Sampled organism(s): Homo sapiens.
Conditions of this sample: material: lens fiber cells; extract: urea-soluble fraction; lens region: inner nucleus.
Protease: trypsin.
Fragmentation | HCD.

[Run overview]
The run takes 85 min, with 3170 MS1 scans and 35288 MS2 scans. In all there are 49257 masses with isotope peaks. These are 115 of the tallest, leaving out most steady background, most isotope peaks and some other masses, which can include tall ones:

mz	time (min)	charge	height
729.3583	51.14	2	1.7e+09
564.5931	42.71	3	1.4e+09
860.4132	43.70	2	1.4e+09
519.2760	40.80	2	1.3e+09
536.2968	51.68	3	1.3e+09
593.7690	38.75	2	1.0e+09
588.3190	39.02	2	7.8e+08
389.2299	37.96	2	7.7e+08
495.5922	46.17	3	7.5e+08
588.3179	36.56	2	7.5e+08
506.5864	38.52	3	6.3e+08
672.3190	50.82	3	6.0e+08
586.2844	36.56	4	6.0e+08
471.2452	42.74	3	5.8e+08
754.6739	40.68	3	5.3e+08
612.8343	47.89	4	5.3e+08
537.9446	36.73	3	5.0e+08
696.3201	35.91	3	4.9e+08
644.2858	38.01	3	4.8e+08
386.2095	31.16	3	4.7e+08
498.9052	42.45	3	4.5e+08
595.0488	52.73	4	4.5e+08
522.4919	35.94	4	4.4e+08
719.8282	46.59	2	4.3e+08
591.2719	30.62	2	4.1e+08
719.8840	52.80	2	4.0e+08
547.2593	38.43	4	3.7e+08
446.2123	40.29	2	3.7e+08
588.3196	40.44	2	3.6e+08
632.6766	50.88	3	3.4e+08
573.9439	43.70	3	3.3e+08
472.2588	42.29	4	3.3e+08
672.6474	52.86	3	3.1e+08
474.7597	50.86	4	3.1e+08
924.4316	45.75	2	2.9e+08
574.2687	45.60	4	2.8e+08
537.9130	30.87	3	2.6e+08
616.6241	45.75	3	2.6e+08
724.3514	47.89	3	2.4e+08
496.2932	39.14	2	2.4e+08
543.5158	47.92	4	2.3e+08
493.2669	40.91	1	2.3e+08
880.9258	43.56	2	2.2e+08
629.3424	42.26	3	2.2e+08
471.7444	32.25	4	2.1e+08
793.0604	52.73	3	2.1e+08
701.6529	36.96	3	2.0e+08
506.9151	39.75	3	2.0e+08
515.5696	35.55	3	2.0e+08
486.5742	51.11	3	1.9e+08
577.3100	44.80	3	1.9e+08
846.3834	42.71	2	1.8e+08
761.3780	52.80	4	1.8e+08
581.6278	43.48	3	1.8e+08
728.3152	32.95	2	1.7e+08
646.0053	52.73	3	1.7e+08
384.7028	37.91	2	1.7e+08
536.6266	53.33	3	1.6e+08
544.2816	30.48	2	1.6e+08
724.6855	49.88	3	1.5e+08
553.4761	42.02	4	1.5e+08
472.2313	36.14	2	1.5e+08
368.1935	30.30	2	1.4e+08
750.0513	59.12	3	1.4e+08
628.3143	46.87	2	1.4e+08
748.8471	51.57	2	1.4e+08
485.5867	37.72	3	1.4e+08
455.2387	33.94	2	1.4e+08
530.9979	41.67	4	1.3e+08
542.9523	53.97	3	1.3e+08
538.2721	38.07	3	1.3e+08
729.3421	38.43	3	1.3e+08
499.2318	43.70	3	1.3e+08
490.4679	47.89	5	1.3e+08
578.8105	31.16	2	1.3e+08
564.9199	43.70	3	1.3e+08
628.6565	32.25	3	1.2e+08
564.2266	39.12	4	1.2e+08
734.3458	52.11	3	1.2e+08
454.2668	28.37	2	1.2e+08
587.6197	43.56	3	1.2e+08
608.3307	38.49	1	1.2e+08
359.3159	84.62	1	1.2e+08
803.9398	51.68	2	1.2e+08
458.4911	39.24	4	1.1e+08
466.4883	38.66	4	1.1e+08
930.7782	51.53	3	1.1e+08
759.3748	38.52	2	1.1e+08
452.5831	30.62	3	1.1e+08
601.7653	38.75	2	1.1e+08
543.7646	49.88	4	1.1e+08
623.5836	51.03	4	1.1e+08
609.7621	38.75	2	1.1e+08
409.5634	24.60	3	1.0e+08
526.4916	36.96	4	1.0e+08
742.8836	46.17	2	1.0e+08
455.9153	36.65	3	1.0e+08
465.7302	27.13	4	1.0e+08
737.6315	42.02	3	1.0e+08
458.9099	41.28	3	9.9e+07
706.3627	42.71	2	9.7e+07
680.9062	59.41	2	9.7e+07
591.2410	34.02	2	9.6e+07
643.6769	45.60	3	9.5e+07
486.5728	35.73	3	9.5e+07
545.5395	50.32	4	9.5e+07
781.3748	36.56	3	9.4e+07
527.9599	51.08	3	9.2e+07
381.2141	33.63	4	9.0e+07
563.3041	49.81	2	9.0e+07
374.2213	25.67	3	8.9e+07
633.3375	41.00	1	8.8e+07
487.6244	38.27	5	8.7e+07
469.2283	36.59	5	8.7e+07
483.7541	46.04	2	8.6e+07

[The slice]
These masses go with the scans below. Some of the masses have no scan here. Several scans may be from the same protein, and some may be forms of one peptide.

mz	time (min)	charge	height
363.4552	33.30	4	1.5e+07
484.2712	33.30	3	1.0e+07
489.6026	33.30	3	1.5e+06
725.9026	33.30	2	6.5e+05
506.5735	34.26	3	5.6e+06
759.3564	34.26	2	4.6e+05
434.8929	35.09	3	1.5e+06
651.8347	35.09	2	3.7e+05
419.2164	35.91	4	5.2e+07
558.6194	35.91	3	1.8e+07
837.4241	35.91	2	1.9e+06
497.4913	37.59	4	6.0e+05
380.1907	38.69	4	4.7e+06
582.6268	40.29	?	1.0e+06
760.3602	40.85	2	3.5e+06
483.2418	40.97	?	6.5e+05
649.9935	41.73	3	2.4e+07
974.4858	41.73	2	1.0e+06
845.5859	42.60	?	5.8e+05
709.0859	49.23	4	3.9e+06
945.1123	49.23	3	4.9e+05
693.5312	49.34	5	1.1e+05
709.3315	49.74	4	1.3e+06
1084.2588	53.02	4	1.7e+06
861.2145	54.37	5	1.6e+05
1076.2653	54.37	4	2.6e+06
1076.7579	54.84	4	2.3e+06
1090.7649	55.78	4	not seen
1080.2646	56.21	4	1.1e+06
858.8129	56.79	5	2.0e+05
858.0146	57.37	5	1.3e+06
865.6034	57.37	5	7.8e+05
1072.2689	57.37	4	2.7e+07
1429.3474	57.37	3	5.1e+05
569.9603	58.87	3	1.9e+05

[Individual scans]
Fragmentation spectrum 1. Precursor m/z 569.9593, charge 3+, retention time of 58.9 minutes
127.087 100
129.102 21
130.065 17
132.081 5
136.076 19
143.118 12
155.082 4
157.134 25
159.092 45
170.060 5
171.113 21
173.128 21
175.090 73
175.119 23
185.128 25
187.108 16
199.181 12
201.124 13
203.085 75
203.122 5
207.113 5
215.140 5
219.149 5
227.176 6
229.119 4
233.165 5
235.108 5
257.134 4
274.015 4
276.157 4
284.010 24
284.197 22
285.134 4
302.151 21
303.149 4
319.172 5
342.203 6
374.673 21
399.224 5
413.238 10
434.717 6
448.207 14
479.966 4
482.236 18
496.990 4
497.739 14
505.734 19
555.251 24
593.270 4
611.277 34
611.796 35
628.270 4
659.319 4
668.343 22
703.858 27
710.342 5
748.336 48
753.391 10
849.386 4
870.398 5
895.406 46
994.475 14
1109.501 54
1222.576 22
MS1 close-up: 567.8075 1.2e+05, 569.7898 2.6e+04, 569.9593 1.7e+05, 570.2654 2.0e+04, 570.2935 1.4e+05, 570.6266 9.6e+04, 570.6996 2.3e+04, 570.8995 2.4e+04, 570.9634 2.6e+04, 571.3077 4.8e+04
Top candidate: AMVALIDVFHQ(deam)YSGR (confidence 0.99)
From: Protein S100-B (S100B, P04271)
Annotation:
136.076 Y immonium
143.118 int. VA-CO
157.134 int. AL-CO
171.113 int. VA
175.090 a2
175.119 y1
185.128 int. AL
199.181 int. LI-CO
201.124 int. ID-CO
203.085 b2
227.176 int. LI
229.119 int. ID
284.197 int. VAL
285.134 int. FH
302.151 b3
319.172 y3
342.203 int. LID
374.673 y6^2
413.238 int. ALID
448.207 y7^2
482.236 y4
497.739 y8^2
555.251 y9^2
593.270 y5-H2O
611.277 y5
611.796 y10^2
668.343 y11^2
703.858 y12^2
748.336 y6
753.391 y13^2
895.406 y7
994.475 y8
1109.501 y9
1222.576 y10

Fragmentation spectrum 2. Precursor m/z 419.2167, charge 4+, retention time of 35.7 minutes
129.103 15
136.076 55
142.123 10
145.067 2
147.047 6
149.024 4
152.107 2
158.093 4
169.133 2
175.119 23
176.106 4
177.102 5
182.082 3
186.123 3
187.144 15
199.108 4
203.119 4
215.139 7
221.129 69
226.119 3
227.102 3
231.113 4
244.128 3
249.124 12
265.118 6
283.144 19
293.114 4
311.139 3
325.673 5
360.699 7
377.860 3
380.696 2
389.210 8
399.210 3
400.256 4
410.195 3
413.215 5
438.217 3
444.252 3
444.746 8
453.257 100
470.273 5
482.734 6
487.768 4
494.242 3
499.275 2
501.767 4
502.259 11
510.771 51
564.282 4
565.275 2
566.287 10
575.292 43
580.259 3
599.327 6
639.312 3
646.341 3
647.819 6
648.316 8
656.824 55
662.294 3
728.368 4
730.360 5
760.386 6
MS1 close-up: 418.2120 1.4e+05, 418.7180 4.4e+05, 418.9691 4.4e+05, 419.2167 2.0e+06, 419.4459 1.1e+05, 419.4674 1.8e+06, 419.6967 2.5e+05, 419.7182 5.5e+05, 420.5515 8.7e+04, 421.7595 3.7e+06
Top candidate: ITFYEDKNFQGRR (confidence 0.99)
From: Gamma-crystallin S (CRYGS, P22914)
Annotation:
136.076 Y immonium
158.093 y1-NH3
175.119 y1
187.144 a2
215.139 b2
221.129 int. TF-CO
231.113 int. TF-H2O
244.128 int. DK
249.124 int. TF
265.118 int. YE-CO
283.144 int. FY-CO
293.114 int. YE
311.139 int. FY
380.696 y6-NH3^2
389.210 y6^2
438.217 y10^3
444.746 y7-NH3^2
453.257 y7^2
499.275 y4-NH3
501.767 y8-H2O^2
502.259 y8-NH3^2
510.771 y8^2
566.287 y9-H2O^2
575.292 y9^2
646.341 y5-NH3
647.819 y10-H2O^2
648.316 y10-NH3^2
656.824 y10^2
730.360 y11^2
760.386 y6-NH3

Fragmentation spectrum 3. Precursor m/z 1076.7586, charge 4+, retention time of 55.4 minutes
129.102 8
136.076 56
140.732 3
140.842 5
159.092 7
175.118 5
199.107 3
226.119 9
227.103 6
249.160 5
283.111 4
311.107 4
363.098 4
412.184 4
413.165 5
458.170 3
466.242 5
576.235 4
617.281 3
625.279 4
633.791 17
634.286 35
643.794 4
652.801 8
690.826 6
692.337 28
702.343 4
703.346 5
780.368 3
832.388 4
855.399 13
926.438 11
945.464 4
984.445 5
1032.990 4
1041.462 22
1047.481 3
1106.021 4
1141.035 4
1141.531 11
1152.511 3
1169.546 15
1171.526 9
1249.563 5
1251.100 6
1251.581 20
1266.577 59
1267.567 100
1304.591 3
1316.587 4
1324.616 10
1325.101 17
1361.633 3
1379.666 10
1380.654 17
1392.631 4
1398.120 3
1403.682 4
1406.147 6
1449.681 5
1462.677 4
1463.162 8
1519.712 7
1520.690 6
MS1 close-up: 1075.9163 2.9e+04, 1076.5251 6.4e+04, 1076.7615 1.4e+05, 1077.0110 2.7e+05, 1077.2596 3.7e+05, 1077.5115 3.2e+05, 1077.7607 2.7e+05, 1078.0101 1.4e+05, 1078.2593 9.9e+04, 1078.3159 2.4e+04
Top candidate: C(cam)N(deam)SIKVEGGTWAVYERPN(deam)FAGYM(ox)YILPQGEYPEYQR (confidence 0.65); else C(cam)N(deam)SIKVEGGTWAVYERPNFAGYM(ox)YILPQGEYPEYQR with an M+1 precursor (confidence 0.30)
From: Gamma-crystallin S (CRYGS, P22914)
Annotation, taking the likeliest candidate:
136.076 Y immonium
159.092 W immonium
175.118 y1
199.107 int. PE-CO
226.119 int. PQ
227.103 int. PE
283.111 int. YM(ox)-CO
311.107 int. YM(ox)
363.098 b3
412.184 int. PQGE
458.170 b4-H2O
466.242 y3
617.281 b11^2
625.279 y10-NH3^2
633.791 y10^2
643.794 b12-H2O^2
652.801 b12^2
692.337 y5
702.343 b13^2
703.346 b6
780.368 b21^3
832.388 b7
855.399 y6
926.438 b16^2
984.445 y7
1041.462 y8
1047.481 b10
1106.021 b19^2
1141.531 b20^2
1152.511 y9-NH3
1169.546 y19-H2O^2
1249.563 y10-NH3
1251.581 b22^2
1266.577 y10
1304.591 b12
1316.587 b23-NH3^2
1325.101 b23^2
1361.633 y11-H2O
1379.666 y11
1398.120 b24-NH3^2
1403.682 b13
1463.162 b25^2
1519.712 b26^2

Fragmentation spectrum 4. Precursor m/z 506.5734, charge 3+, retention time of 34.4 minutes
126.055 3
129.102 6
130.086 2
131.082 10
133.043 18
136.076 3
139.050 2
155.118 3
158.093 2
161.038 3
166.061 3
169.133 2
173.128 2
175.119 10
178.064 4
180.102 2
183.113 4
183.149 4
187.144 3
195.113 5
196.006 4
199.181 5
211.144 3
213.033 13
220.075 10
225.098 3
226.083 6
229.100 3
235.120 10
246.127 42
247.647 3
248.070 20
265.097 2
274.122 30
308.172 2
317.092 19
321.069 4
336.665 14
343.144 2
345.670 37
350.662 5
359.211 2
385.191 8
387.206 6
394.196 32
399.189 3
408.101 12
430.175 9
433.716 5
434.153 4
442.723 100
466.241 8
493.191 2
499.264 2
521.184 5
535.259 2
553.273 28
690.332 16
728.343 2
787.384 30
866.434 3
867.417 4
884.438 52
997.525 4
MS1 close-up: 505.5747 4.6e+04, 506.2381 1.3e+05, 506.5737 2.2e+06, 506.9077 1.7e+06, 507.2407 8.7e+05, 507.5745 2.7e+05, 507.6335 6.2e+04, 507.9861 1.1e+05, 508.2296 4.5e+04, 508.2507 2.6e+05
Top candidate: SC(cam)C(cam)LIPPHSGAYR (confidence 0.99)
From: Gamma-crystallin B (CRYGB, P07316)
Annotation:
133.043 C(cam) immonium
136.076 Y immonium
158.093 y1-NH3
175.119 y1
183.149 int. IP-CO
195.113 int. PP
211.144 int. IP
220.075 a2
225.098 int. HS
235.120 int. PH
246.127 int. C(cam)L-CO
248.070 b2
274.122 int. C(cam)L
321.069 int. C(cam)C(cam)
336.665 y6-H2O^2
345.670 y6^2
385.191 y7-H2O^2
387.206 int. C(cam)LI
394.196 y7^2
408.101 b3
433.716 y8-H2O^2
434.153 int. C(cam)C(cam)L
442.723 y8^2
466.241 y4
493.191 a4
499.264 y9^2
521.184 b4
535.259 y5-H2O
553.273 y5
690.332 y6
787.384 y7
866.434 y8-H2O
867.417 y8-NH3
884.438 y8
997.525 y9

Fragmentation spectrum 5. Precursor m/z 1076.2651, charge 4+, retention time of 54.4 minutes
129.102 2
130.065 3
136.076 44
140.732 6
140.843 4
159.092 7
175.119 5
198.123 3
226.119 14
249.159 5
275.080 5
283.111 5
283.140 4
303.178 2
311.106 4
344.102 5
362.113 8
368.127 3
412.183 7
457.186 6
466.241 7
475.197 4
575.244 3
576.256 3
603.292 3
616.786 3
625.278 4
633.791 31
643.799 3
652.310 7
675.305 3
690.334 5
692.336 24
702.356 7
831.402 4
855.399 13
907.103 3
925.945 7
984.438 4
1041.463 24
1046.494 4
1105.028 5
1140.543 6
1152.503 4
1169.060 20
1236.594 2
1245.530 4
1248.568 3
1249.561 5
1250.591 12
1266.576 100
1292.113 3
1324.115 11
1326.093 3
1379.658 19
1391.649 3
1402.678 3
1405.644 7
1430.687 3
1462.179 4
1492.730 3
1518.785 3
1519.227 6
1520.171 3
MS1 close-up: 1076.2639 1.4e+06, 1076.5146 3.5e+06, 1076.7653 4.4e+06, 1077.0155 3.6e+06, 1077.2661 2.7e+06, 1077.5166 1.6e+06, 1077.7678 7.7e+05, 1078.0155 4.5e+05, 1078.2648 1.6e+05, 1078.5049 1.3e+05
Top candidate: C(cam)NSIKVEGGTWAVYERPNFAGYM(ox)YILPQGEYPEYQR (confidence 0.99)
From: Gamma-crystallin S (CRYGS, P22914)
Annotation:
136.076 Y immonium
159.092 W immonium
175.119 y1
198.123 int. PQ-CO
226.119 int. PQ
275.080 b2
283.111 int. YM(ox)-CO
283.140 int. PQG
303.178 y2
311.106 int. YM(ox)
344.102 b3-H2O
362.113 b3
368.127 int. GYM(ox)
412.183 int. PQGE
457.186 b4-H2O
466.241 y3
475.197 b4
575.244 int. PQGEY
576.256 y9-H2O^2
603.292 b5
616.786 b11^2
625.278 y10-NH3^2
633.791 y10^2
643.799 b12-NH3^2
652.310 b12^2
675.305 y5-NH3
690.334 y11^2
692.336 y5
702.356 b6
831.402 b7
855.399 y6
925.945 b16^2
984.438 y7
1041.463 y8
1046.494 b10
1105.028 b19^2
1140.543 b20^2
1152.503 y9-NH3
1169.060 b21^2
1248.568 y10-H2O
1250.591 b22^2
1266.576 y10
1324.115 b23^2
1379.658 y11
1402.678 b13
1405.644 b24^2
1462.179 b25^2
1492.730 y12

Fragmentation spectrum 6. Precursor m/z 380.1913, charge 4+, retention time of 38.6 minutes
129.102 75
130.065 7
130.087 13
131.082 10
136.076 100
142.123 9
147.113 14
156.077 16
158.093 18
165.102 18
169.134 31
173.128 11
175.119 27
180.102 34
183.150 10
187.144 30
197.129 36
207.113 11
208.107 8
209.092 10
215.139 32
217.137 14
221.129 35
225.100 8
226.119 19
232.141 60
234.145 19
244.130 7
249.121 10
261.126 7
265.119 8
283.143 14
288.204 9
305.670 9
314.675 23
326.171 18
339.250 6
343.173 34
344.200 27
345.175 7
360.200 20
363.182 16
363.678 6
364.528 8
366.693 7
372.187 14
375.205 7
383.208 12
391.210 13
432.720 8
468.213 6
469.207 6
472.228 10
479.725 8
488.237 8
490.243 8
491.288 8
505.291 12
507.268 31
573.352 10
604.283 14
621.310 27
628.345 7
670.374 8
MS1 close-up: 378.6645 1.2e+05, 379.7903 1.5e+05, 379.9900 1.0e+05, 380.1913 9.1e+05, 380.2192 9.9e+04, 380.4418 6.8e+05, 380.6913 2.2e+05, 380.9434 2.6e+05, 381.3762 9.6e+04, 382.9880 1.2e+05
Compared with scan 2, this peptide measures about 156.10 Da lighter. Recurring here: scan 2's b2 and y1. Shifted by that mass, divided by the ion's charge: scan 2's y7^2 to 375.205 (y6^2 here), y8^2 to 432.720 (y7^2 here).
Top candidate: ITFYEDKNFQGR (confidence 0.99)
From: Gamma-crystallin S (CRYGS, P22914)
Annotation:
136.076 Y immonium
158.093 y1-NH3
175.119 y1
187.144 a2
197.129 b2-H2O
215.139 b2
232.141 y2
244.130 int. DK
343.173 y3-NH3
344.200 b3-H2O
360.200 y3
366.693 y6-NH3^2
375.205 y6^2
432.720 y7^2
488.237 y8-H2O^2
490.243 y4-NH3
507.268 y4
604.283 y5-NH3
621.310 y5

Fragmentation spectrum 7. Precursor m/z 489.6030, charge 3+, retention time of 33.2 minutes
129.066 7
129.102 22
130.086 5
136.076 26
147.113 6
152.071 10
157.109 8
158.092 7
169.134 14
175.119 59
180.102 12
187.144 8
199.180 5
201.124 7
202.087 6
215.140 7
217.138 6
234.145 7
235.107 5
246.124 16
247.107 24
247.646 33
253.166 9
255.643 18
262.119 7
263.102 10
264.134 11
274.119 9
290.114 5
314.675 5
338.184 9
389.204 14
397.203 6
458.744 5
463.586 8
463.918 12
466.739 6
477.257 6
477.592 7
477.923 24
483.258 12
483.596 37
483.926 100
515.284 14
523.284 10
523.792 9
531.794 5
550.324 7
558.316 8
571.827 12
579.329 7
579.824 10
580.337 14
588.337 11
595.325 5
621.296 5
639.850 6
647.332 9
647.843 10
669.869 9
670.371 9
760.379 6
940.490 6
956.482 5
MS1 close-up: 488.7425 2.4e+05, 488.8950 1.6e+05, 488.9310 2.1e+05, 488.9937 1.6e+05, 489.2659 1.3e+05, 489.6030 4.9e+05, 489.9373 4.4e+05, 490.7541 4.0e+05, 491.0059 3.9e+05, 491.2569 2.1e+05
Top candidate: QYLLRP(ox)GEYRR (confidence 0.30); else something unlisted (confidence 0.70)
From: Gamma-crystallin B (CRYGB, P07316), if the peptide is right
Annotation:
136.076 Y immonium
157.109 y1-H2O
158.092 y1-NH3
175.119 y1
247.646 y3^2
264.134 a2
274.119 b2-H2O
397.203 y6^2
466.739 y7-NH3^2
477.257 y3-NH3
483.596 parent-H2O^3
483.926 parent-NH3^3
523.284 y8-NH3^2
531.794 y8^2
579.329 y9-H2O^2
579.824 y9-NH3^2
588.337 y9^2
669.869 y10^2
670.371 y10^2 isotope
956.482 b8-NH3

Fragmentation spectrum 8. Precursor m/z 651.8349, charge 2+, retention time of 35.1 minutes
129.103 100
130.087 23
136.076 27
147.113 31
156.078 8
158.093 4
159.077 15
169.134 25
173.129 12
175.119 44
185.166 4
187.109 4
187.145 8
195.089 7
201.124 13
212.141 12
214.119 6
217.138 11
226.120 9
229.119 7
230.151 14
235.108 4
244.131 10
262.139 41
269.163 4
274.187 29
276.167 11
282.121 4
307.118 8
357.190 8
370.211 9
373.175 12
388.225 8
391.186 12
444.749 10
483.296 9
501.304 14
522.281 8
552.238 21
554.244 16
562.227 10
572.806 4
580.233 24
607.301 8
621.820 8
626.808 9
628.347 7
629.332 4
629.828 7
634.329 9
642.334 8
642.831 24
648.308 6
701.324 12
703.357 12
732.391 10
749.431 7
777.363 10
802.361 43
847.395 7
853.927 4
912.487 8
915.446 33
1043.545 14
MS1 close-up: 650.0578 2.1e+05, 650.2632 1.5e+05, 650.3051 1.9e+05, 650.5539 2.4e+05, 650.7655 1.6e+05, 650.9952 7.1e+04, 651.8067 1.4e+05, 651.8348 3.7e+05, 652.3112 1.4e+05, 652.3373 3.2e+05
Top candidate: TGTKITFYEDK (confidence 0.99)
From: Gamma-crystallin S (CRYGS, P22914)
Annotation:
129.103 y1-H2O
130.087 y1-NH3
136.076 Y immonium
147.113 y1
159.077 b2
212.141 int. TK-H2O
230.151 int. TK
244.131 y2-H2O
262.139 y2
370.211 b4-H2O
373.175 y3-H2O
388.225 b4
391.186 y3
483.296 b5-H2O
501.304 b5
522.281 y8^2
554.244 y4
572.806 y9^2
642.831 parent-H2O^2
701.324 y5
732.391 b7-NH3
749.431 b7
802.361 y6
912.487 b8
915.446 y7
1043.545 y8

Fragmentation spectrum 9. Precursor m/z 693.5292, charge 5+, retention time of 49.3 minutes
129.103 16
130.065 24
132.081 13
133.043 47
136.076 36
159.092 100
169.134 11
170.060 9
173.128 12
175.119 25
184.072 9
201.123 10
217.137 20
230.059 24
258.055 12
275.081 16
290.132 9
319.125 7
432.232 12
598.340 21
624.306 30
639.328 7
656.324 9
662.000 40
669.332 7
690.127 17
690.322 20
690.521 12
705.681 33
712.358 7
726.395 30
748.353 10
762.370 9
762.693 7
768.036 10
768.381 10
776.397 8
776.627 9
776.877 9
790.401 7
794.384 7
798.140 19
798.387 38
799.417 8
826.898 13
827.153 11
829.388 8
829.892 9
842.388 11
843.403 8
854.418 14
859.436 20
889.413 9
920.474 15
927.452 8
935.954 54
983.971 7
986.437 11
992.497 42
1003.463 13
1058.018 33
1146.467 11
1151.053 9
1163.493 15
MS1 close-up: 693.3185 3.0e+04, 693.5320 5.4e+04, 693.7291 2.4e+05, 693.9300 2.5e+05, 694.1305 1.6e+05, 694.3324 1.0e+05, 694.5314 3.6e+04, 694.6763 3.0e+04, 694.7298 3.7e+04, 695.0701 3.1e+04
Top candidate: C(cam)NSIRVESGC(cam)WMIYERPNYQGHQYFLR (confidence 0.90)
From: Gamma-crystallin B (CRYGB, P07316)
Annotation:
133.043 a1
136.076 Y immonium
159.092 W immonium
173.128 int. SI-CO
175.119 y1
201.123 int. SI
258.055 b2-NH3
275.081 b2
432.232 y6^2
598.340 y4
624.306 y14^3
662.000 y15^3
705.681 y16^3
712.358 b6-H2O
726.395 y5
842.388 b7-NH3
854.418 y13^2
920.474 y7
935.954 y14^2
986.437 b9-NH3
992.497 y15^2
1003.463 b9
1058.018 y16^2
1146.467 b10-NH3
1151.053 y17^2
1163.493 b10

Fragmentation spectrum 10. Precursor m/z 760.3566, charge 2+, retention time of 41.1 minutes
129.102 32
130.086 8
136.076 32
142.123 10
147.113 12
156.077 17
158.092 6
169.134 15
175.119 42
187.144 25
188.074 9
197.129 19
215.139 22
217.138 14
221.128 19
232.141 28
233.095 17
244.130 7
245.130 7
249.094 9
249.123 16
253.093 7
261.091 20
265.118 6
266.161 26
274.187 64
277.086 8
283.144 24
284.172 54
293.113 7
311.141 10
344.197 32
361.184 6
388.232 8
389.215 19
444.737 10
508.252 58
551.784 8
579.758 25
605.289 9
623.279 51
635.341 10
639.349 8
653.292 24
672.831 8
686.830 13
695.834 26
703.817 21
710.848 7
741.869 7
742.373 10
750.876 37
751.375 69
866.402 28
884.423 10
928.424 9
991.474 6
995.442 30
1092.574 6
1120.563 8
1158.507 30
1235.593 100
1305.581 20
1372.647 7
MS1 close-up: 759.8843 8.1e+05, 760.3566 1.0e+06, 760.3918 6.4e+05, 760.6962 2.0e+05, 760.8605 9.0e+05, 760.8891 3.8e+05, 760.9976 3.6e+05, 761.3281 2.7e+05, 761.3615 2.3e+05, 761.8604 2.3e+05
Compared with scan 6, the neutral mass is about 1.96 Da heavier. Recurring here: scan 6's b2, y1 and y2. Moved by the same mass: scan 6's y5 to 623.279.
Top candidate: ITFYEDKN(deam)FQ(deam)GR (confidence 0.99)
From: Gamma-crystallin S (CRYGS, P22914)
Annotation:
136.076 Y immonium
158.092 y1-NH3
175.119 y1
187.144 a2
197.129 b2-H2O
215.139 b2
221.128 int. TF-CO
232.141 y2
244.130 int. DK
249.123 int. TF
265.118 int. YE-CO
283.144 int. FY-CO
293.113 int. YE
311.141 int. FY
344.197 b3-H2O
361.184 y3
508.252 y4
579.758 y9^2
623.279 y5
653.292 y10^2
703.817 y11^2
751.375 y6
866.402 y7
995.442 y8
1158.507 y9
1305.581 y10

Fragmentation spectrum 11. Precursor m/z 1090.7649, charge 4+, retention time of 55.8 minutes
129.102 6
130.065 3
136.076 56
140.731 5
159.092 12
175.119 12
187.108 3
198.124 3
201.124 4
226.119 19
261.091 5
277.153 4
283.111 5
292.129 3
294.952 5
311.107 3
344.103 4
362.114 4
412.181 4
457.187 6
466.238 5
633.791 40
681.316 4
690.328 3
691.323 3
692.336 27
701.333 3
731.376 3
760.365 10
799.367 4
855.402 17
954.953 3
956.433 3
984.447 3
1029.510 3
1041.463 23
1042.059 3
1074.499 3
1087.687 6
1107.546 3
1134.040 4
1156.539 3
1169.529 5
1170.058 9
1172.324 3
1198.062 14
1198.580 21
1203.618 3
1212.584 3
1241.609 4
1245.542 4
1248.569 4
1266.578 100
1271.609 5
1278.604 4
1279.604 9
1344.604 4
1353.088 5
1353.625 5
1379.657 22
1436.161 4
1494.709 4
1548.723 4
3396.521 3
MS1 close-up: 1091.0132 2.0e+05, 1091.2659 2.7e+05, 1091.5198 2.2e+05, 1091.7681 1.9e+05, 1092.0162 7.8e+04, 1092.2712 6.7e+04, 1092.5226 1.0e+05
Top candidate: C(cam)NSIK(cm)VEGGTWAVYERPNFAGYM(ox)YILPQGEYPEYQR (confidence 0.40); else something unlisted (confidence 0.60)
From: Gamma-crystallin S (CRYGS, P22914), if the peptide is right
Annotation:
136.076 Y immonium
159.092 W immonium
175.119 y1
198.124 int. PQ-CO
201.124 int. SI
226.119 int. PQ
277.153 int. YI
283.111 int. YM(ox)-CO
292.129 int. YQ
311.107 int. YM(ox)
344.103 b3-H2O
362.114 b3
412.181 int. PQGE
457.187 b4-H2O
466.238 y3
633.791 y10^2
681.316 b12^2
690.328 y11^2
692.336 y5
760.365 b6
855.402 y6
954.953 b16^2
984.447 y7
1041.463 y8
1134.040 b19^2
1169.529 y9
1198.062 b21^2
1248.569 y10-H2O
1266.578 y10
1279.604 b22^2
1344.604 b12-NH3
1353.088 b23^2
1379.657 y11

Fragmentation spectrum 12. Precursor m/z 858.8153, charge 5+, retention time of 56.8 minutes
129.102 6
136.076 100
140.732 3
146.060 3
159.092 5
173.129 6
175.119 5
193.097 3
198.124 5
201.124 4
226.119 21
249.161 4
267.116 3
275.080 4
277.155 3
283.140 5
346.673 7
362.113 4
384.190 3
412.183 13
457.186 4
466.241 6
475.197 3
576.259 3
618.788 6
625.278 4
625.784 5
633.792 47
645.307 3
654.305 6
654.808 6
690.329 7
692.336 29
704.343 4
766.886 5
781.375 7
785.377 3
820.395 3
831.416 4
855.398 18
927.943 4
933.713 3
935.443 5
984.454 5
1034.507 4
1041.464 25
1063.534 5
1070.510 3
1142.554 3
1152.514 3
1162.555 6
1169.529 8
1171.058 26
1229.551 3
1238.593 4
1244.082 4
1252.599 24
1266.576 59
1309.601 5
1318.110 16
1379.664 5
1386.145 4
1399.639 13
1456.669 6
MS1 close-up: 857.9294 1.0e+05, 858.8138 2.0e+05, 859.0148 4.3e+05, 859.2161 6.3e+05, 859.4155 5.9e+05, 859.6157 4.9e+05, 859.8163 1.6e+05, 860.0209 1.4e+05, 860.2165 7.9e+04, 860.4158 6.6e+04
Relative to scan 5, the neutral mass is about 11.99 Da lighter. Recurring here: that scan's y5, y6, y7, y8, y10, y10^2, y11 and y11^2. Moved by the same mass, divided by the ion's charge: that scan's b23^2 to 1318.110, b24^2 to 1399.639.
Top candidate: C(cam)NSIKVEGGTW(kyn)AVYERPNFAGYMYILPQGEYPEYQR (confidence 0.85); else something unlisted (confidence 0.15)
From: Gamma-crystallin S (CRYGS, P22914)
Annotation:
136.076 Y immonium
159.092 W immonium
173.129 int. SI-CO
175.119 y1
198.124 int. PQ-CO
201.124 int. SI
226.119 int. PQ
249.161 int. YI-CO
275.080 b2
277.155 int. YI
283.140 int. PQG
346.673 y5^2
362.113 b3
412.183 int. PQGE
457.186 b4-H2O
466.241 y3
475.197 b4
576.259 y9-H2O^2
618.788 b11^2
625.278 y10-NH3^2
625.784 y10-NH3^2 isotope
633.792 y10^2
645.307 b12-H2O^2
654.305 b12^2
654.808 b12^2 isotope
690.329 y11^2
692.336 y5
785.377 b14^2
855.398 y6
927.943 b16^2
984.454 y7
1041.464 y8
1142.554 b20^2
1162.555 b21-NH3^2
1169.529 y9
1171.058 b21^2
1244.082 b22-NH3^2
1252.599 b22^2
1266.576 y10
1309.601 b23-NH3^2
1318.110 b23^2
1379.664 y11
1399.639 b24^2

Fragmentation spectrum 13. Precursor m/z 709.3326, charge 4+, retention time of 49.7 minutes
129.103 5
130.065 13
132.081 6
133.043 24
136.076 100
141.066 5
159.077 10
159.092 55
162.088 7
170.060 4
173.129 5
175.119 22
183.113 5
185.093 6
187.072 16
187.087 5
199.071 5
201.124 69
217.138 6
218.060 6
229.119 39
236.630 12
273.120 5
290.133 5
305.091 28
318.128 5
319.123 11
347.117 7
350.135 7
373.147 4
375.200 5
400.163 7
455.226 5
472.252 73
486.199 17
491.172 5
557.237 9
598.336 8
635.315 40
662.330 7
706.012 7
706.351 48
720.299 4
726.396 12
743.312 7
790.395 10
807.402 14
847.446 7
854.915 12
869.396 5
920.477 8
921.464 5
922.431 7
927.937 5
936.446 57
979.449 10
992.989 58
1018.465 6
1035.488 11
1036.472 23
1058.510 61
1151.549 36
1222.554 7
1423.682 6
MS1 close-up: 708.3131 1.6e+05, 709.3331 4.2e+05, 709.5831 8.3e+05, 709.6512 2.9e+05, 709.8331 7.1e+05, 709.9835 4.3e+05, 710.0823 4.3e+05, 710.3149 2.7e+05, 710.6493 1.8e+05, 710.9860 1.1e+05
Top candidate: VESGC(cam)WMIYERPNYQ(deam)GHQYFLR (confidence 0.50); else VESGC(cam)WMIYERPN(deam)YQGHQYFLR (confidence 0.45)
From: Gamma-crystallin B (CRYGB, P07316)
Annotation, taking the likeliest candidate:
133.043 C(cam) immonium
136.076 Y immonium
159.077 int. Q(deam)G-CO
159.092 W immonium
175.119 y1
187.072 int. Q(deam)G
201.124 a2
218.060 int. GC(cam)
229.119 b2
290.133 int. WM-CO
305.091 int. SGC(cam)
318.128 int. WM
319.123 int. C(cam)W-CO
347.117 int. C(cam)W
350.135 int. YQ(deam)G
491.172 int. SGC(cam)W
598.336 y4
662.330 y15^3
706.012 y16^3
726.396 y5
790.395 y12^2
854.915 y13^2
869.396 y20^3
920.477 y7
927.937 y14-NH3^2
936.446 y14^2
992.989 y15^2
1058.510 y16^2
1151.549 y17^2
1222.554 y18-H2O^2
1423.682 y11

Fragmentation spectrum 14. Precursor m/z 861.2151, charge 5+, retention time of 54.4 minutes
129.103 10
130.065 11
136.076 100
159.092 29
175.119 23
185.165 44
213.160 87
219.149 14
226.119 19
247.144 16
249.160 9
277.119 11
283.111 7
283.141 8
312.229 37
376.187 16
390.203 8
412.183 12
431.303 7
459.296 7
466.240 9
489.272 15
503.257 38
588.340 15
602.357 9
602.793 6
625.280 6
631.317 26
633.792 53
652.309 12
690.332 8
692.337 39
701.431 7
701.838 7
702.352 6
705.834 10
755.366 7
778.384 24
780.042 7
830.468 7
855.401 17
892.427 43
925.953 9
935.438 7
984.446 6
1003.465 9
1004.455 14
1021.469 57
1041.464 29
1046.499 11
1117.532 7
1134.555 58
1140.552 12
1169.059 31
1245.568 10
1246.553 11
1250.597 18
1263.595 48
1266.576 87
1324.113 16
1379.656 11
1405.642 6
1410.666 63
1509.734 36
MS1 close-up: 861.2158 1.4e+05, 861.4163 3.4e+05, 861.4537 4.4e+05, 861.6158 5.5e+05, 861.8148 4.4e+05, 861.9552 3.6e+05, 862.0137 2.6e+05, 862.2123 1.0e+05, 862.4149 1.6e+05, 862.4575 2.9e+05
Same neutral mass as scan 5, at another charge and at about the same time. The peaks in common include scan 5's y5, y6, y7, y8, y10, y10^2, y11 and y11^2.
Top candidate: C(cam)NSIKVEGGTWAVYERPNFAGYM(ox)YILPQGEYPEYQR (confidence 0.99)
From: Gamma-crystallin S (CRYGS, P22914)
Annotation:
136.076 Y immonium
159.092 W immonium
175.119 y1
226.119 int. PQ
283.141 int. PQG
412.183 int. PQGE
466.240 y3
625.280 y10-NH3^2
633.792 y10^2
652.309 b12^2
690.332 y11^2
692.337 y5
701.838 b13^2
702.352 b6
855.401 y6
925.953 b16^2
984.446 y7
1003.465 y16-NH3^2
1041.464 y8
1046.499 b10
1140.552 b20^2
1169.059 b21^2
1250.597 b22^2
1266.576 y10
1324.113 b23^2
1379.656 y11
1405.642 b24^2
1509.734 b26-H2O^2

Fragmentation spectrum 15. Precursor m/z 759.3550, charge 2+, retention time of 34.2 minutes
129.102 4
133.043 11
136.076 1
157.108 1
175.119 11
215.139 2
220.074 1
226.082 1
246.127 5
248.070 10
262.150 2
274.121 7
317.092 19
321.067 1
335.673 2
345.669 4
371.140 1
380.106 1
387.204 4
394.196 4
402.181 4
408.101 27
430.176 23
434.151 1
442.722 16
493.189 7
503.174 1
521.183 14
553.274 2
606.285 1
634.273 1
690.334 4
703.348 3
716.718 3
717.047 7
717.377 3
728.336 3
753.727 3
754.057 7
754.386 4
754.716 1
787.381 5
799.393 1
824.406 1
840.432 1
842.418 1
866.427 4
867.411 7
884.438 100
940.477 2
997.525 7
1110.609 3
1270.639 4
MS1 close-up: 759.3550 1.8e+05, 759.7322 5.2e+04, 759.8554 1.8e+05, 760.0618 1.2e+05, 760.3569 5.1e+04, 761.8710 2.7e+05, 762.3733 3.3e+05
The same neutral mass as scan 4, in a different charge state and at about the same time. Recurring here: scan 4's y5, y6, y6^2, y7, y7^2, y8, y8^2 and y9.
Top candidate: SC(cam)C(cam)LIPPHSGAYR (confidence 0.99)
From: Gamma-crystallin B (CRYGB, P07316)
Annotation:
133.043 C(cam) immonium
136.076 Y immonium
157.108 y1-H2O
175.119 y1
220.074 a2
246.127 int. C(cam)L-CO
248.070 b2
274.121 int. C(cam)L
321.067 int. C(cam)C(cam)
345.669 y6^2
380.106 a3
387.204 int. C(cam)LI
394.196 y7^2
408.101 b3
434.151 int. C(cam)C(cam)L
442.722 y8^2
493.189 a4
503.174 b4-H2O
521.183 b4
553.274 y5
634.273 b5
690.334 y6
787.381 y7
866.427 y8-H2O
867.411 y8-NH3
884.438 y8
997.525 y9
1110.609 y10
1270.639 y11

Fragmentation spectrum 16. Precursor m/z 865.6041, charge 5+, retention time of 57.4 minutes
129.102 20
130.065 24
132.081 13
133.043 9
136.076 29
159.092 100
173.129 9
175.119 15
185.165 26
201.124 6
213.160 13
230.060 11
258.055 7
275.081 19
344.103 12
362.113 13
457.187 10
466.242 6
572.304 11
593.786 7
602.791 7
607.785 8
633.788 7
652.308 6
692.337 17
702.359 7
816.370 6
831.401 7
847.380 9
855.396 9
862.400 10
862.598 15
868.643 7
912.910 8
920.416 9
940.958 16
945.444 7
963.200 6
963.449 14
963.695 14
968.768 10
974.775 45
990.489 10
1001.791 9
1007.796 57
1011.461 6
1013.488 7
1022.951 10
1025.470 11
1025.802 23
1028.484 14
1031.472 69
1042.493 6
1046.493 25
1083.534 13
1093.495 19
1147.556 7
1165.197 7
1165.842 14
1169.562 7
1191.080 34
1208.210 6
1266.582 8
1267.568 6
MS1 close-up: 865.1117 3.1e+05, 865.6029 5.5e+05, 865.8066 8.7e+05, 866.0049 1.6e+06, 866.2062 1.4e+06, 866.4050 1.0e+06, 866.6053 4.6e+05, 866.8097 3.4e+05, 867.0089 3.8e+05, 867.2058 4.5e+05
Top candidate: no confident match

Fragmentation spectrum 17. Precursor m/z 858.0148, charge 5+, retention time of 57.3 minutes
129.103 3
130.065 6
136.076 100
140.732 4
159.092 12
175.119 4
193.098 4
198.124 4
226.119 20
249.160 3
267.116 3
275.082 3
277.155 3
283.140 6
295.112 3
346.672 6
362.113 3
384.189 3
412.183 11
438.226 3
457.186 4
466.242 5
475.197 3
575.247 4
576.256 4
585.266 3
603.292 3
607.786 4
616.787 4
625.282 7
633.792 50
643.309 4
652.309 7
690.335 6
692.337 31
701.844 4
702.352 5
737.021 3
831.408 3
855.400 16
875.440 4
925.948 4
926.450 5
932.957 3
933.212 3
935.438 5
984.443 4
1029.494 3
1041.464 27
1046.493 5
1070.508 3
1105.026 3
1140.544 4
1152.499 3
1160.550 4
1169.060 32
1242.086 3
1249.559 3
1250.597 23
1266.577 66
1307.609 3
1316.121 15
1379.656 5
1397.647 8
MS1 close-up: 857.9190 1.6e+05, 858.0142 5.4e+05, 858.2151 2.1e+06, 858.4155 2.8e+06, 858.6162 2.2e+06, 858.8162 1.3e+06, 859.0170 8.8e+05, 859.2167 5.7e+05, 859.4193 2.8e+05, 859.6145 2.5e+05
Compared with scan 12, this peptide measures about 4.00 Da lighter. The peaks in common include that scan's y5^2, y6, y7, y8, y10, y10^2, y11 and y11^2. Shifted by that mass, divided by the ion's charge: that scan's b11^2 to 616.787, b12^2 to 652.309, b16^2 to 925.948, b20^2 to 1140.544, b21^2 to 1169.060.
Top candidate: C(cam)NSIKVEGGTWAVYERPNFAGYMYILPQGEYPEYQR (confidence 0.99)
From: Gamma-crystallin S (CRYGS, P22914)
Annotation:
136.076 Y immonium
159.092 W immonium
175.119 y1
198.124 int. PQ-CO
226.119 int. PQ
249.160 int. YI-CO
267.116 int. YM-CO
275.082 b2
277.155 int. YI
283.140 int. PQG
295.112 int. YM
346.672 y5^2
362.113 b3
412.183 int. PQGE
457.186 b4-H2O
466.242 y3
475.197 b4
575.247 int. PQGEY
576.256 y9-H2O^2
585.266 y9^2
603.292 b5
607.786 b11-H2O^2
616.787 b11^2
625.282 y10-NH3^2
633.792 y10^2
643.309 b12-H2O^2
652.309 b12^2
690.335 y11^2
692.337 y5
701.844 b13^2
737.021 b19^3
831.408 b7
855.400 y6
925.948 b16^2
926.450 b16^2 isotope
984.443 y7
1041.464 y8
1046.493 b10
1105.026 b19^2
1140.544 b20^2
1152.499 y9-NH3
1160.550 b21-NH3^2
1169.060 b21^2
1242.086 b22-NH3^2
1249.559 y10-NH3
1250.597 b22^2
1266.577 y10
1307.609 b23-NH3^2
1316.121 b23^2
1379.656 y11
1397.647 b24^2

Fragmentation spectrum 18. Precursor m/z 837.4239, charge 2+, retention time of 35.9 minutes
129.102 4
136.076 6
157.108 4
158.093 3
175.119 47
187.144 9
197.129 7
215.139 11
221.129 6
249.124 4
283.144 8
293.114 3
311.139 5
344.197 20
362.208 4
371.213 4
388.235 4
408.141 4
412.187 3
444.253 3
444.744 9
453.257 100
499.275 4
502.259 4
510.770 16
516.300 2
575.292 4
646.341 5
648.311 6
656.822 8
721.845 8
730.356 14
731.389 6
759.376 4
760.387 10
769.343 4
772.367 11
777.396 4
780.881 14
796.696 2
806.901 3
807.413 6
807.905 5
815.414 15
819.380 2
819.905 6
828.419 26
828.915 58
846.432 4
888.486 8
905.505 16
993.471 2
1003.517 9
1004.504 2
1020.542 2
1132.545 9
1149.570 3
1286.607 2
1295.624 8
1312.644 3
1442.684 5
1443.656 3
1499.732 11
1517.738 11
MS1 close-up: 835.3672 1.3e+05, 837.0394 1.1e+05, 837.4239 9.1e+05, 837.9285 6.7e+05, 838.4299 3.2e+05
Same neutral mass as scan 2, at another charge and at about the same time. The peaks in common include that scan's b2, y1, y7^2, y8^2, y9^2, y10^2 and y11^2.
Top candidate: ITFYEDKNFQGRR (confidence 0.99)
From: Gamma-crystallin S (CRYGS, P22914)
Annotation:
136.076 Y immonium
157.108 y1-H2O
158.093 y1-NH3
175.119 y1
187.144 a2
197.129 b2-H2O
215.139 b2
221.129 int. TF-CO
249.124 int. TF
283.144 int. FY-CO
293.114 int. YE
311.139 int. FY
344.197 b3-H2O
362.208 b3
371.213 y3-NH3
408.141 int. YED
412.187 int. TFY
444.744 y7-NH3^2
453.257 y7^2
499.275 y4-NH3
502.259 y8-NH3^2
510.770 y8^2
516.300 y4
575.292 y9^2
646.341 y5-NH3
648.311 y10-NH3^2
656.822 y10^2
721.845 y11-NH3^2
730.356 y11^2
760.387 y6-NH3
769.343 b6
772.367 y12-NH3^2
780.881 y12^2
828.419 parent-H2O^2
828.915 parent-NH3^2
888.486 y7-NH3
905.505 y7
993.471 b8-H2O
1003.517 y8-NH3
1020.542 y8
1132.545 y9-NH3
1149.570 y9
1286.607 b10
1295.624 y10-NH3
1312.644 y10
1442.684 y11-NH3
1499.732 b12

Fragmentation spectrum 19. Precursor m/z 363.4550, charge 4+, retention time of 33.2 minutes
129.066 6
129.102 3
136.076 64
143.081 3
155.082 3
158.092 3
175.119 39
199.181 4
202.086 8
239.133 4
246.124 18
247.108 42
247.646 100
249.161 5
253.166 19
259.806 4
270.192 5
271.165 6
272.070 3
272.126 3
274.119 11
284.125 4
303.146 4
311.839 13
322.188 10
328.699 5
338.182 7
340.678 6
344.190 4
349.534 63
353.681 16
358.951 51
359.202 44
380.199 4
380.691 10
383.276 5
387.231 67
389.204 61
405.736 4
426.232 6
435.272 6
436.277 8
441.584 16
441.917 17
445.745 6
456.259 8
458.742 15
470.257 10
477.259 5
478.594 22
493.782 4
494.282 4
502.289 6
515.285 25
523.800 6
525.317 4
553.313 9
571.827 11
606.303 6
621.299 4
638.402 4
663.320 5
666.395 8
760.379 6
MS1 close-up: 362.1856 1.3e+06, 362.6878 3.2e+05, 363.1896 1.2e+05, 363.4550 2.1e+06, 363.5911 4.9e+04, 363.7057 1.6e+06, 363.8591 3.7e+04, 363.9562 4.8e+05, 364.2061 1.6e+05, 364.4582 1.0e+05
Top candidate: QYLLRPGEYRR (confidence 0.99)
From: Gamma-crystallin B (CRYGB, P07316)
Annotation:
136.076 Y immonium
155.082 int. PG
158.092 y1-NH3
175.119 y1
239.133 y3-NH3^2
247.646 y3^2
259.806 y6^3
270.192 int. LR
274.119 b2-H2O
284.125 int. PGE
311.839 y7^3
328.699 b5-H2O^2
340.678 y5^2
349.534 y8^3
358.951 parent-H2O^4
359.202 parent-H2O^4 isotope
380.199 y6-H2O^2
380.691 y6-NH3^2
383.276 int. LLR
387.231 y9^3
389.204 y6^2
405.736 b7-H2O^2
426.232 b10^3
441.584 y10^3
441.917 y10^3 isotope
458.742 y7-NH3^2
470.257 b8-H2O^2
477.259 y3-NH3
494.282 y3
515.285 y8-NH3^2
523.800 y8^2
571.827 y9-NH3^2
606.303 y4-NH3
663.320 y5-NH3
760.379 y6-NH3

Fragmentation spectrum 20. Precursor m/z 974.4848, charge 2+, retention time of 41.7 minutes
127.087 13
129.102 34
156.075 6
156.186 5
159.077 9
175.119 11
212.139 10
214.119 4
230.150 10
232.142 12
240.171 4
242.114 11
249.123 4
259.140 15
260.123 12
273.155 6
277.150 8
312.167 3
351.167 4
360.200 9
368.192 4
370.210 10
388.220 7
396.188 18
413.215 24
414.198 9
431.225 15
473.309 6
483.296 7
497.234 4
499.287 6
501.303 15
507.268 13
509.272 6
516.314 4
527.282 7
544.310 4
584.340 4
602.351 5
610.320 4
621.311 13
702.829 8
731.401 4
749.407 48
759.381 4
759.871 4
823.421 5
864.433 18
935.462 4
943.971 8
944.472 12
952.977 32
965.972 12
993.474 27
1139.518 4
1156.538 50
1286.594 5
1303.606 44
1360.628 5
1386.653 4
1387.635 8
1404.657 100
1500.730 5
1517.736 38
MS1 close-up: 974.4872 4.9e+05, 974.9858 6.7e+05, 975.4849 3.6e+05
Against scan 6, the neutral mass is about 430.22 Da heavier. Shared peaks include that scan's y1, y2, y3, y4 and y5.
Top candidate: TGTK(carb)ITFYEDKNFQGR (confidence 0.90)
From: Gamma-crystallin S (CRYGS, P22914)
Annotation:
159.077 b2
175.119 y1
232.142 y2
242.114 b3-H2O
249.123 int. TF
260.123 b3
273.155 int. TK(carb)
360.200 y3
413.215 b4-H2O
414.198 b4-NH3
431.225 b4
507.268 y4
516.314 a5
527.282 b5-NH3
544.310 b5
621.311 y5
702.829 y11^2
749.407 y6
759.381 y12^2
864.433 y7
965.972 parent-NH3^2
993.474 y8
1139.518 y9-NH3
1156.538 y9
1286.594 y10-NH3
1303.606 y10
1386.653 y11-H2O
1387.635 y11-NH3
1404.657 y11
1517.736 y12

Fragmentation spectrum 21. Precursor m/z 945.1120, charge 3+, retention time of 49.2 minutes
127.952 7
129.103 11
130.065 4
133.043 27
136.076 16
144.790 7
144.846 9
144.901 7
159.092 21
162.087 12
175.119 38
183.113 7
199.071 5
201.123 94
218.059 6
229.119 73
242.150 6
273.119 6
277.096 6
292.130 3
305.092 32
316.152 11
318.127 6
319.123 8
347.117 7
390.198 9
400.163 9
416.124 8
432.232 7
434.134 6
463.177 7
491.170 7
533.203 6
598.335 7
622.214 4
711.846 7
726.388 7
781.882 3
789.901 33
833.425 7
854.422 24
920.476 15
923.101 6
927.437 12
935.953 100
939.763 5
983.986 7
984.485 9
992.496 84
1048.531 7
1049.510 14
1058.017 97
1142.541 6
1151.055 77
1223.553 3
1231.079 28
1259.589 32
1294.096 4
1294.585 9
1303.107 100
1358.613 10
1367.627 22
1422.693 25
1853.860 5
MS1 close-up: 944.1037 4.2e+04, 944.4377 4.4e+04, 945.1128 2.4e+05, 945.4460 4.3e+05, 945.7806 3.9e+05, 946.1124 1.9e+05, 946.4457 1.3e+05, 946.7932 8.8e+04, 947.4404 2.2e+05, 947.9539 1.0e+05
Against scan 9, the neutral mass is about 630.30 Da lighter. The peaks in common include that scan's y5, y6^2, y7, y13^2, y14^2, y15^2, y16^2 and y17^2. Shifted by that mass: that scan's b10 to 533.203 (b5 here).
Top candidate: VESGC(cam)WMIYERPNYQGHQYFLR (confidence 0.99)
From: Gamma-crystallin B (CRYGB, P07316)
Annotation:
133.043 C(cam) immonium
136.076 Y immonium
159.092 W immonium
175.119 y1
201.123 a2
218.059 int. GC(cam)
229.119 b2
292.130 int. YQ
305.092 int. SGC(cam)
316.152 b3
318.127 int. WM
319.123 int. C(cam)W-CO
347.117 int. C(cam)W
432.232 y6^2
434.134 int. ESGC(cam)
491.170 int. SGC(cam)W
533.203 b5
598.335 y4
711.846 y11^2
726.388 y5
789.901 y12^2
854.422 y13^2
920.476 y7
927.437 y14-NH3^2
935.953 y14^2
983.986 y15-NH3^2
984.485 y15-NH3^2 isotope
992.496 y15^2
1048.531 y8
1049.510 y16-NH3^2
1058.017 y16^2
1142.541 y17-NH3^2
1151.055 y17^2
1231.079 y18^2
1259.589 y19^2
1294.096 y20-H2O^2
1294.585 y20-NH3^2
1303.107 y20^2
1358.613 y21-H2O^2
1367.627 y21^2
1422.693 y11
1853.860 y14-NH3

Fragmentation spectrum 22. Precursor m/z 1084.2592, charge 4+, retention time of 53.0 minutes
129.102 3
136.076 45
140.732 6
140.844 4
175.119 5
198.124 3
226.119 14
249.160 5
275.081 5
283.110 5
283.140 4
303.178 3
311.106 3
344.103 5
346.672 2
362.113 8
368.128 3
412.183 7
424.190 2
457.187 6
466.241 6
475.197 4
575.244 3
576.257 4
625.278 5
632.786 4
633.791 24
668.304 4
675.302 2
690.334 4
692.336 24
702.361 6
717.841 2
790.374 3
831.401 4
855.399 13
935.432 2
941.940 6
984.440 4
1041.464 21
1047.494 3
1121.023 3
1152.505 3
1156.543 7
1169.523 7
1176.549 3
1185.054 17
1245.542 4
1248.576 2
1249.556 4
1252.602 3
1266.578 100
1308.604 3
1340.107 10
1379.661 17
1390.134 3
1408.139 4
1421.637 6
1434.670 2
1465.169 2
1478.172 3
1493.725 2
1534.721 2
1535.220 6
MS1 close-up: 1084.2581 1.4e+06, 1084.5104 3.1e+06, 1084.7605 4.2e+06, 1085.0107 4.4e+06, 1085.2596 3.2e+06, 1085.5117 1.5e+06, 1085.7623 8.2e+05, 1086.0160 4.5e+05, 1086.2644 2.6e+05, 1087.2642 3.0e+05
Compared with scan 14, the neutral mass is about 31.97 Da heavier. The peaks in common include scan 14's y5, y6, y7, y8, y10, y10^2, y11 and y11^2. Moved by the same mass, divided by the ion's charge: scan 14's b12^2 to 668.304, b16^2 to 941.940, b20^2 to 1156.543, b21^2 to 1185.054, b23^2 to 1340.107.
Top candidate: C(cam)NSIKVEGGTW(diox)AVYERPNFAGYM(ox)YILPQGEYPEYQR (confidence 0.85); else something unlisted (confidence 0.15)
From: Gamma-crystallin S (CRYGS, P22914)
Annotation:
136.076 Y immonium
175.119 y1
198.124 int. PQ-CO
226.119 int. PQ
275.081 b2
283.110 int. YM(ox)-CO
283.140 int. PQG
303.178 y2
311.106 int. YM(ox)
344.103 b3-H2O
346.672 y5^2
362.113 b3
368.128 int. GYM(ox)
412.183 int. PQGE
424.190 int. M(ox)YI
457.187 b4-H2O
466.241 y3
475.197 b4
575.244 int. PQGEY
576.257 y9-H2O^2
625.278 y10-NH3^2
632.786 b11^2
633.791 y10^2
668.304 b12^2
690.334 y11^2
692.336 y5
702.361 b6
717.841 b13^2
790.374 b21^3
831.401 b7
855.399 y6
941.940 b16^2
984.440 y7
1041.464 y8
1047.494 b18^2
1121.023 b19^2
1152.505 y9-NH3
1156.543 b20^2
1169.523 y9
1176.549 b21-NH3^2
1185.054 b21^2
1248.576 y10-H2O
1249.556 y10-NH3
1266.578 y10
1340.107 b23^2
1379.661 y11
1421.637 b24^2
1434.670 b13
1478.172 b25^2
1534.721 b26^2
1535.220 b26^2 isotope

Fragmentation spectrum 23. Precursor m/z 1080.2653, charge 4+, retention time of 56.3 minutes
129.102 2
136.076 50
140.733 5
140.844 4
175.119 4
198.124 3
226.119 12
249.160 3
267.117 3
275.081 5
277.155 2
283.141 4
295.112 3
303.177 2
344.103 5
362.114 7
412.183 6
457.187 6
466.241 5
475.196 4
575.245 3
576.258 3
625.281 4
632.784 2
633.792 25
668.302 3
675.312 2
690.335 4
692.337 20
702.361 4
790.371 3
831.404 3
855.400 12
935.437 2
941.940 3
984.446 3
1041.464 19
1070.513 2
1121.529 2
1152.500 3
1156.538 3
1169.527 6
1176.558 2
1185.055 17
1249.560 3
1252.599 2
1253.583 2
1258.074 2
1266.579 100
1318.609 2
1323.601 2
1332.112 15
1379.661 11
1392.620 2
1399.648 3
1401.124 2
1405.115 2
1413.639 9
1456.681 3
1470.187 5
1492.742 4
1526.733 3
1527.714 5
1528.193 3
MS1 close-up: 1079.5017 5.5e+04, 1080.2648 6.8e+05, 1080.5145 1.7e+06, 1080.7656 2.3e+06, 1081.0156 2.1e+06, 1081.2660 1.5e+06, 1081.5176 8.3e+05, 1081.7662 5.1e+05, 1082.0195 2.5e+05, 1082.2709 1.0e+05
Relative to scan 22, this peptide measures about 15.98 Da lighter. Recurring here: scan 22's y6, y7, y8, y9, y10, y10^2, y11 and y11^2. Moved by the same mass, divided by the ion's charge: scan 22's b23^2 to 1332.112, b24^2 to 1413.639, b25^2 to 1470.187, b26^2 to 1526.733.
Top candidate: C(cam)NSIKVEGGTW(diox)AVYERPNFAGYMYILPQGEYPEYQR (confidence 0.85); else something unlisted (confidence 0.15)
From: Gamma-crystallin S (CRYGS, P22914)
Annotation:
136.076 Y immonium
175.119 y1
198.124 int. PQ-CO
226.119 int. PQ
249.160 int. YI-CO
267.117 int. YM-CO
275.081 b2
277.155 int. YI
283.141 int. PQG
295.112 int. YM
303.177 y2
344.103 b3-H2O
362.114 b3
412.183 int. PQGE
457.187 b4-H2O
466.241 y3
475.196 b4
575.245 int. PQGEY
576.258 y9-H2O^2
625.281 y10-NH3^2
632.784 b11^2
633.792 y10^2
668.302 b12^2
675.312 y5-NH3
690.335 y11^2
692.337 y5
702.361 b6
790.371 b21^3
831.404 b7
855.400 y6
941.940 b16^2
984.446 y7
1041.464 y8
1152.500 y9-NH3
1156.538 b20^2
1169.527 y9
1185.055 b21^2
1249.560 y10-NH3
1258.074 b22-NH3^2
1266.579 y10
1323.601 b23-NH3^2
1332.112 b23^2
1379.661 y11
1405.115 b24-NH3^2
1413.639 b24^2
1470.187 b25^2
1492.742 y12
1526.733 b26^2
1527.714 y25^2

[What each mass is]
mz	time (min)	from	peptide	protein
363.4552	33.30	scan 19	QYLLRPGEYRR	CRYGB
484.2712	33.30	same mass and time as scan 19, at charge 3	QYLLRPGEYRR	CRYGB
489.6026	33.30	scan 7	QYLLRP(ox)GEYRR (only a guess)	CRYGB, if the peptide is right
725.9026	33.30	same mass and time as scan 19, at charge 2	QYLLRPGEYRR	CRYGB
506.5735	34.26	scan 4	SC(cam)C(cam)LIPPHSGAYR	CRYGB
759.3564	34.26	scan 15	SC(cam)C(cam)LIPPHSGAYR	CRYGB
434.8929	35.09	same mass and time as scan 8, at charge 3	TGTKITFYEDK	CRYGS
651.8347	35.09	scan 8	TGTKITFYEDK	CRYGS
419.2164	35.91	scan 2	ITFYEDKNFQGRR	CRYGS
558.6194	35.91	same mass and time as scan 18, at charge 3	ITFYEDKNFQGRR	CRYGS
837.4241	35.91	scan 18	ITFYEDKNFQGRR	CRYGS
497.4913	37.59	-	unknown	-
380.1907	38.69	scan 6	ITFYEDKNFQGR	CRYGS
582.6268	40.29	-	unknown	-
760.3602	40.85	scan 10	ITFYEDKN(deam)FQ(deam)GR	CRYGS
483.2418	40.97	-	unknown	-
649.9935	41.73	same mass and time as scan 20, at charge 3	TGTK(carb)ITFYEDKNFQGR	CRYGS
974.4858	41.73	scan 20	TGTK(carb)ITFYEDKNFQGR	CRYGS
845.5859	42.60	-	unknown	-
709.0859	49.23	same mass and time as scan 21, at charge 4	VESGC(cam)WMIYERPNYQGHQYFLR	CRYGB
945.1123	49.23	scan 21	VESGC(cam)WMIYERPNYQGHQYFLR	CRYGB
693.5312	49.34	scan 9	C(cam)NSIRVESGC(cam)WMIYERPNYQGHQYFLR	CRYGB
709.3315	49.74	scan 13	VESGC(cam)WMIYERPNYQ(deam)GHQYFLR (site uncertain)	CRYGB
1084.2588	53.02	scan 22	C(cam)NSIKVEGGTW(diox)AVYERPNFAGYM(ox)YILPQGEYPEYQR	CRYGS
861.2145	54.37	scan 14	C(cam)NSIKVEGGTWAVYERPNFAGYM(ox)YILPQGEYPEYQR	CRYGS
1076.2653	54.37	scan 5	C(cam)NSIKVEGGTWAVYERPNFAGYM(ox)YILPQGEYPEYQR	CRYGS
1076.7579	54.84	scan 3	C(cam)N(deam)SIKVEGGTWAVYERPN(deam)FAGYM(ox)YILPQGEYPEYQR (modification uncertain)	CRYGS
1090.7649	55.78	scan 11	C(cam)NSIK(cm)VEGGTWAVYERPNFAGYM(ox)YILPQGEYPEYQR (only a guess)	CRYGS, if the peptide is right
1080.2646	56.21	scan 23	C(cam)NSIKVEGGTW(diox)AVYERPNFAGYMYILPQGEYPEYQR	CRYGS
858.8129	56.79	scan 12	C(cam)NSIKVEGGTW(kyn)AVYERPNFAGYMYILPQGEYPEYQR	CRYGS
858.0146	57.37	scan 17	C(cam)NSIKVEGGTWAVYERPNFAGYMYILPQGEYPEYQR	CRYGS
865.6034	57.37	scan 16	unknown	-
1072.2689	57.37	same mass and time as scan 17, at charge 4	C(cam)NSIKVEGGTWAVYERPNFAGYMYILPQGEYPEYQR	CRYGS
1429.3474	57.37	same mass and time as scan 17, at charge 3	C(cam)NSIKVEGGTWAVYERPNFAGYMYILPQGEYPEYQR	CRYGS
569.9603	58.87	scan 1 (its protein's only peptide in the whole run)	AMVALIDVFHQ(deam)YSGR	S100B (rests on one peptide)

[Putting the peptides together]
- Scans 2, 3, 5, 6, 8, 10, 12, 14, 17, 18, 20, 22 and 23: 5 peptides of Gamma-crystallin S (CRYGS, P22914). These scans cover residues 4-20 and 37-72 of its 178 residues. Scan 11 may belong here too.
- Scans 4, 9, 13, 15, 19 and 21: 4 peptides of Gamma-crystallin B (CRYGB, P07316). These scans cover residues 33-59, 78-90 and 144-154 of its 175 residues. Scan 7 may belong here too.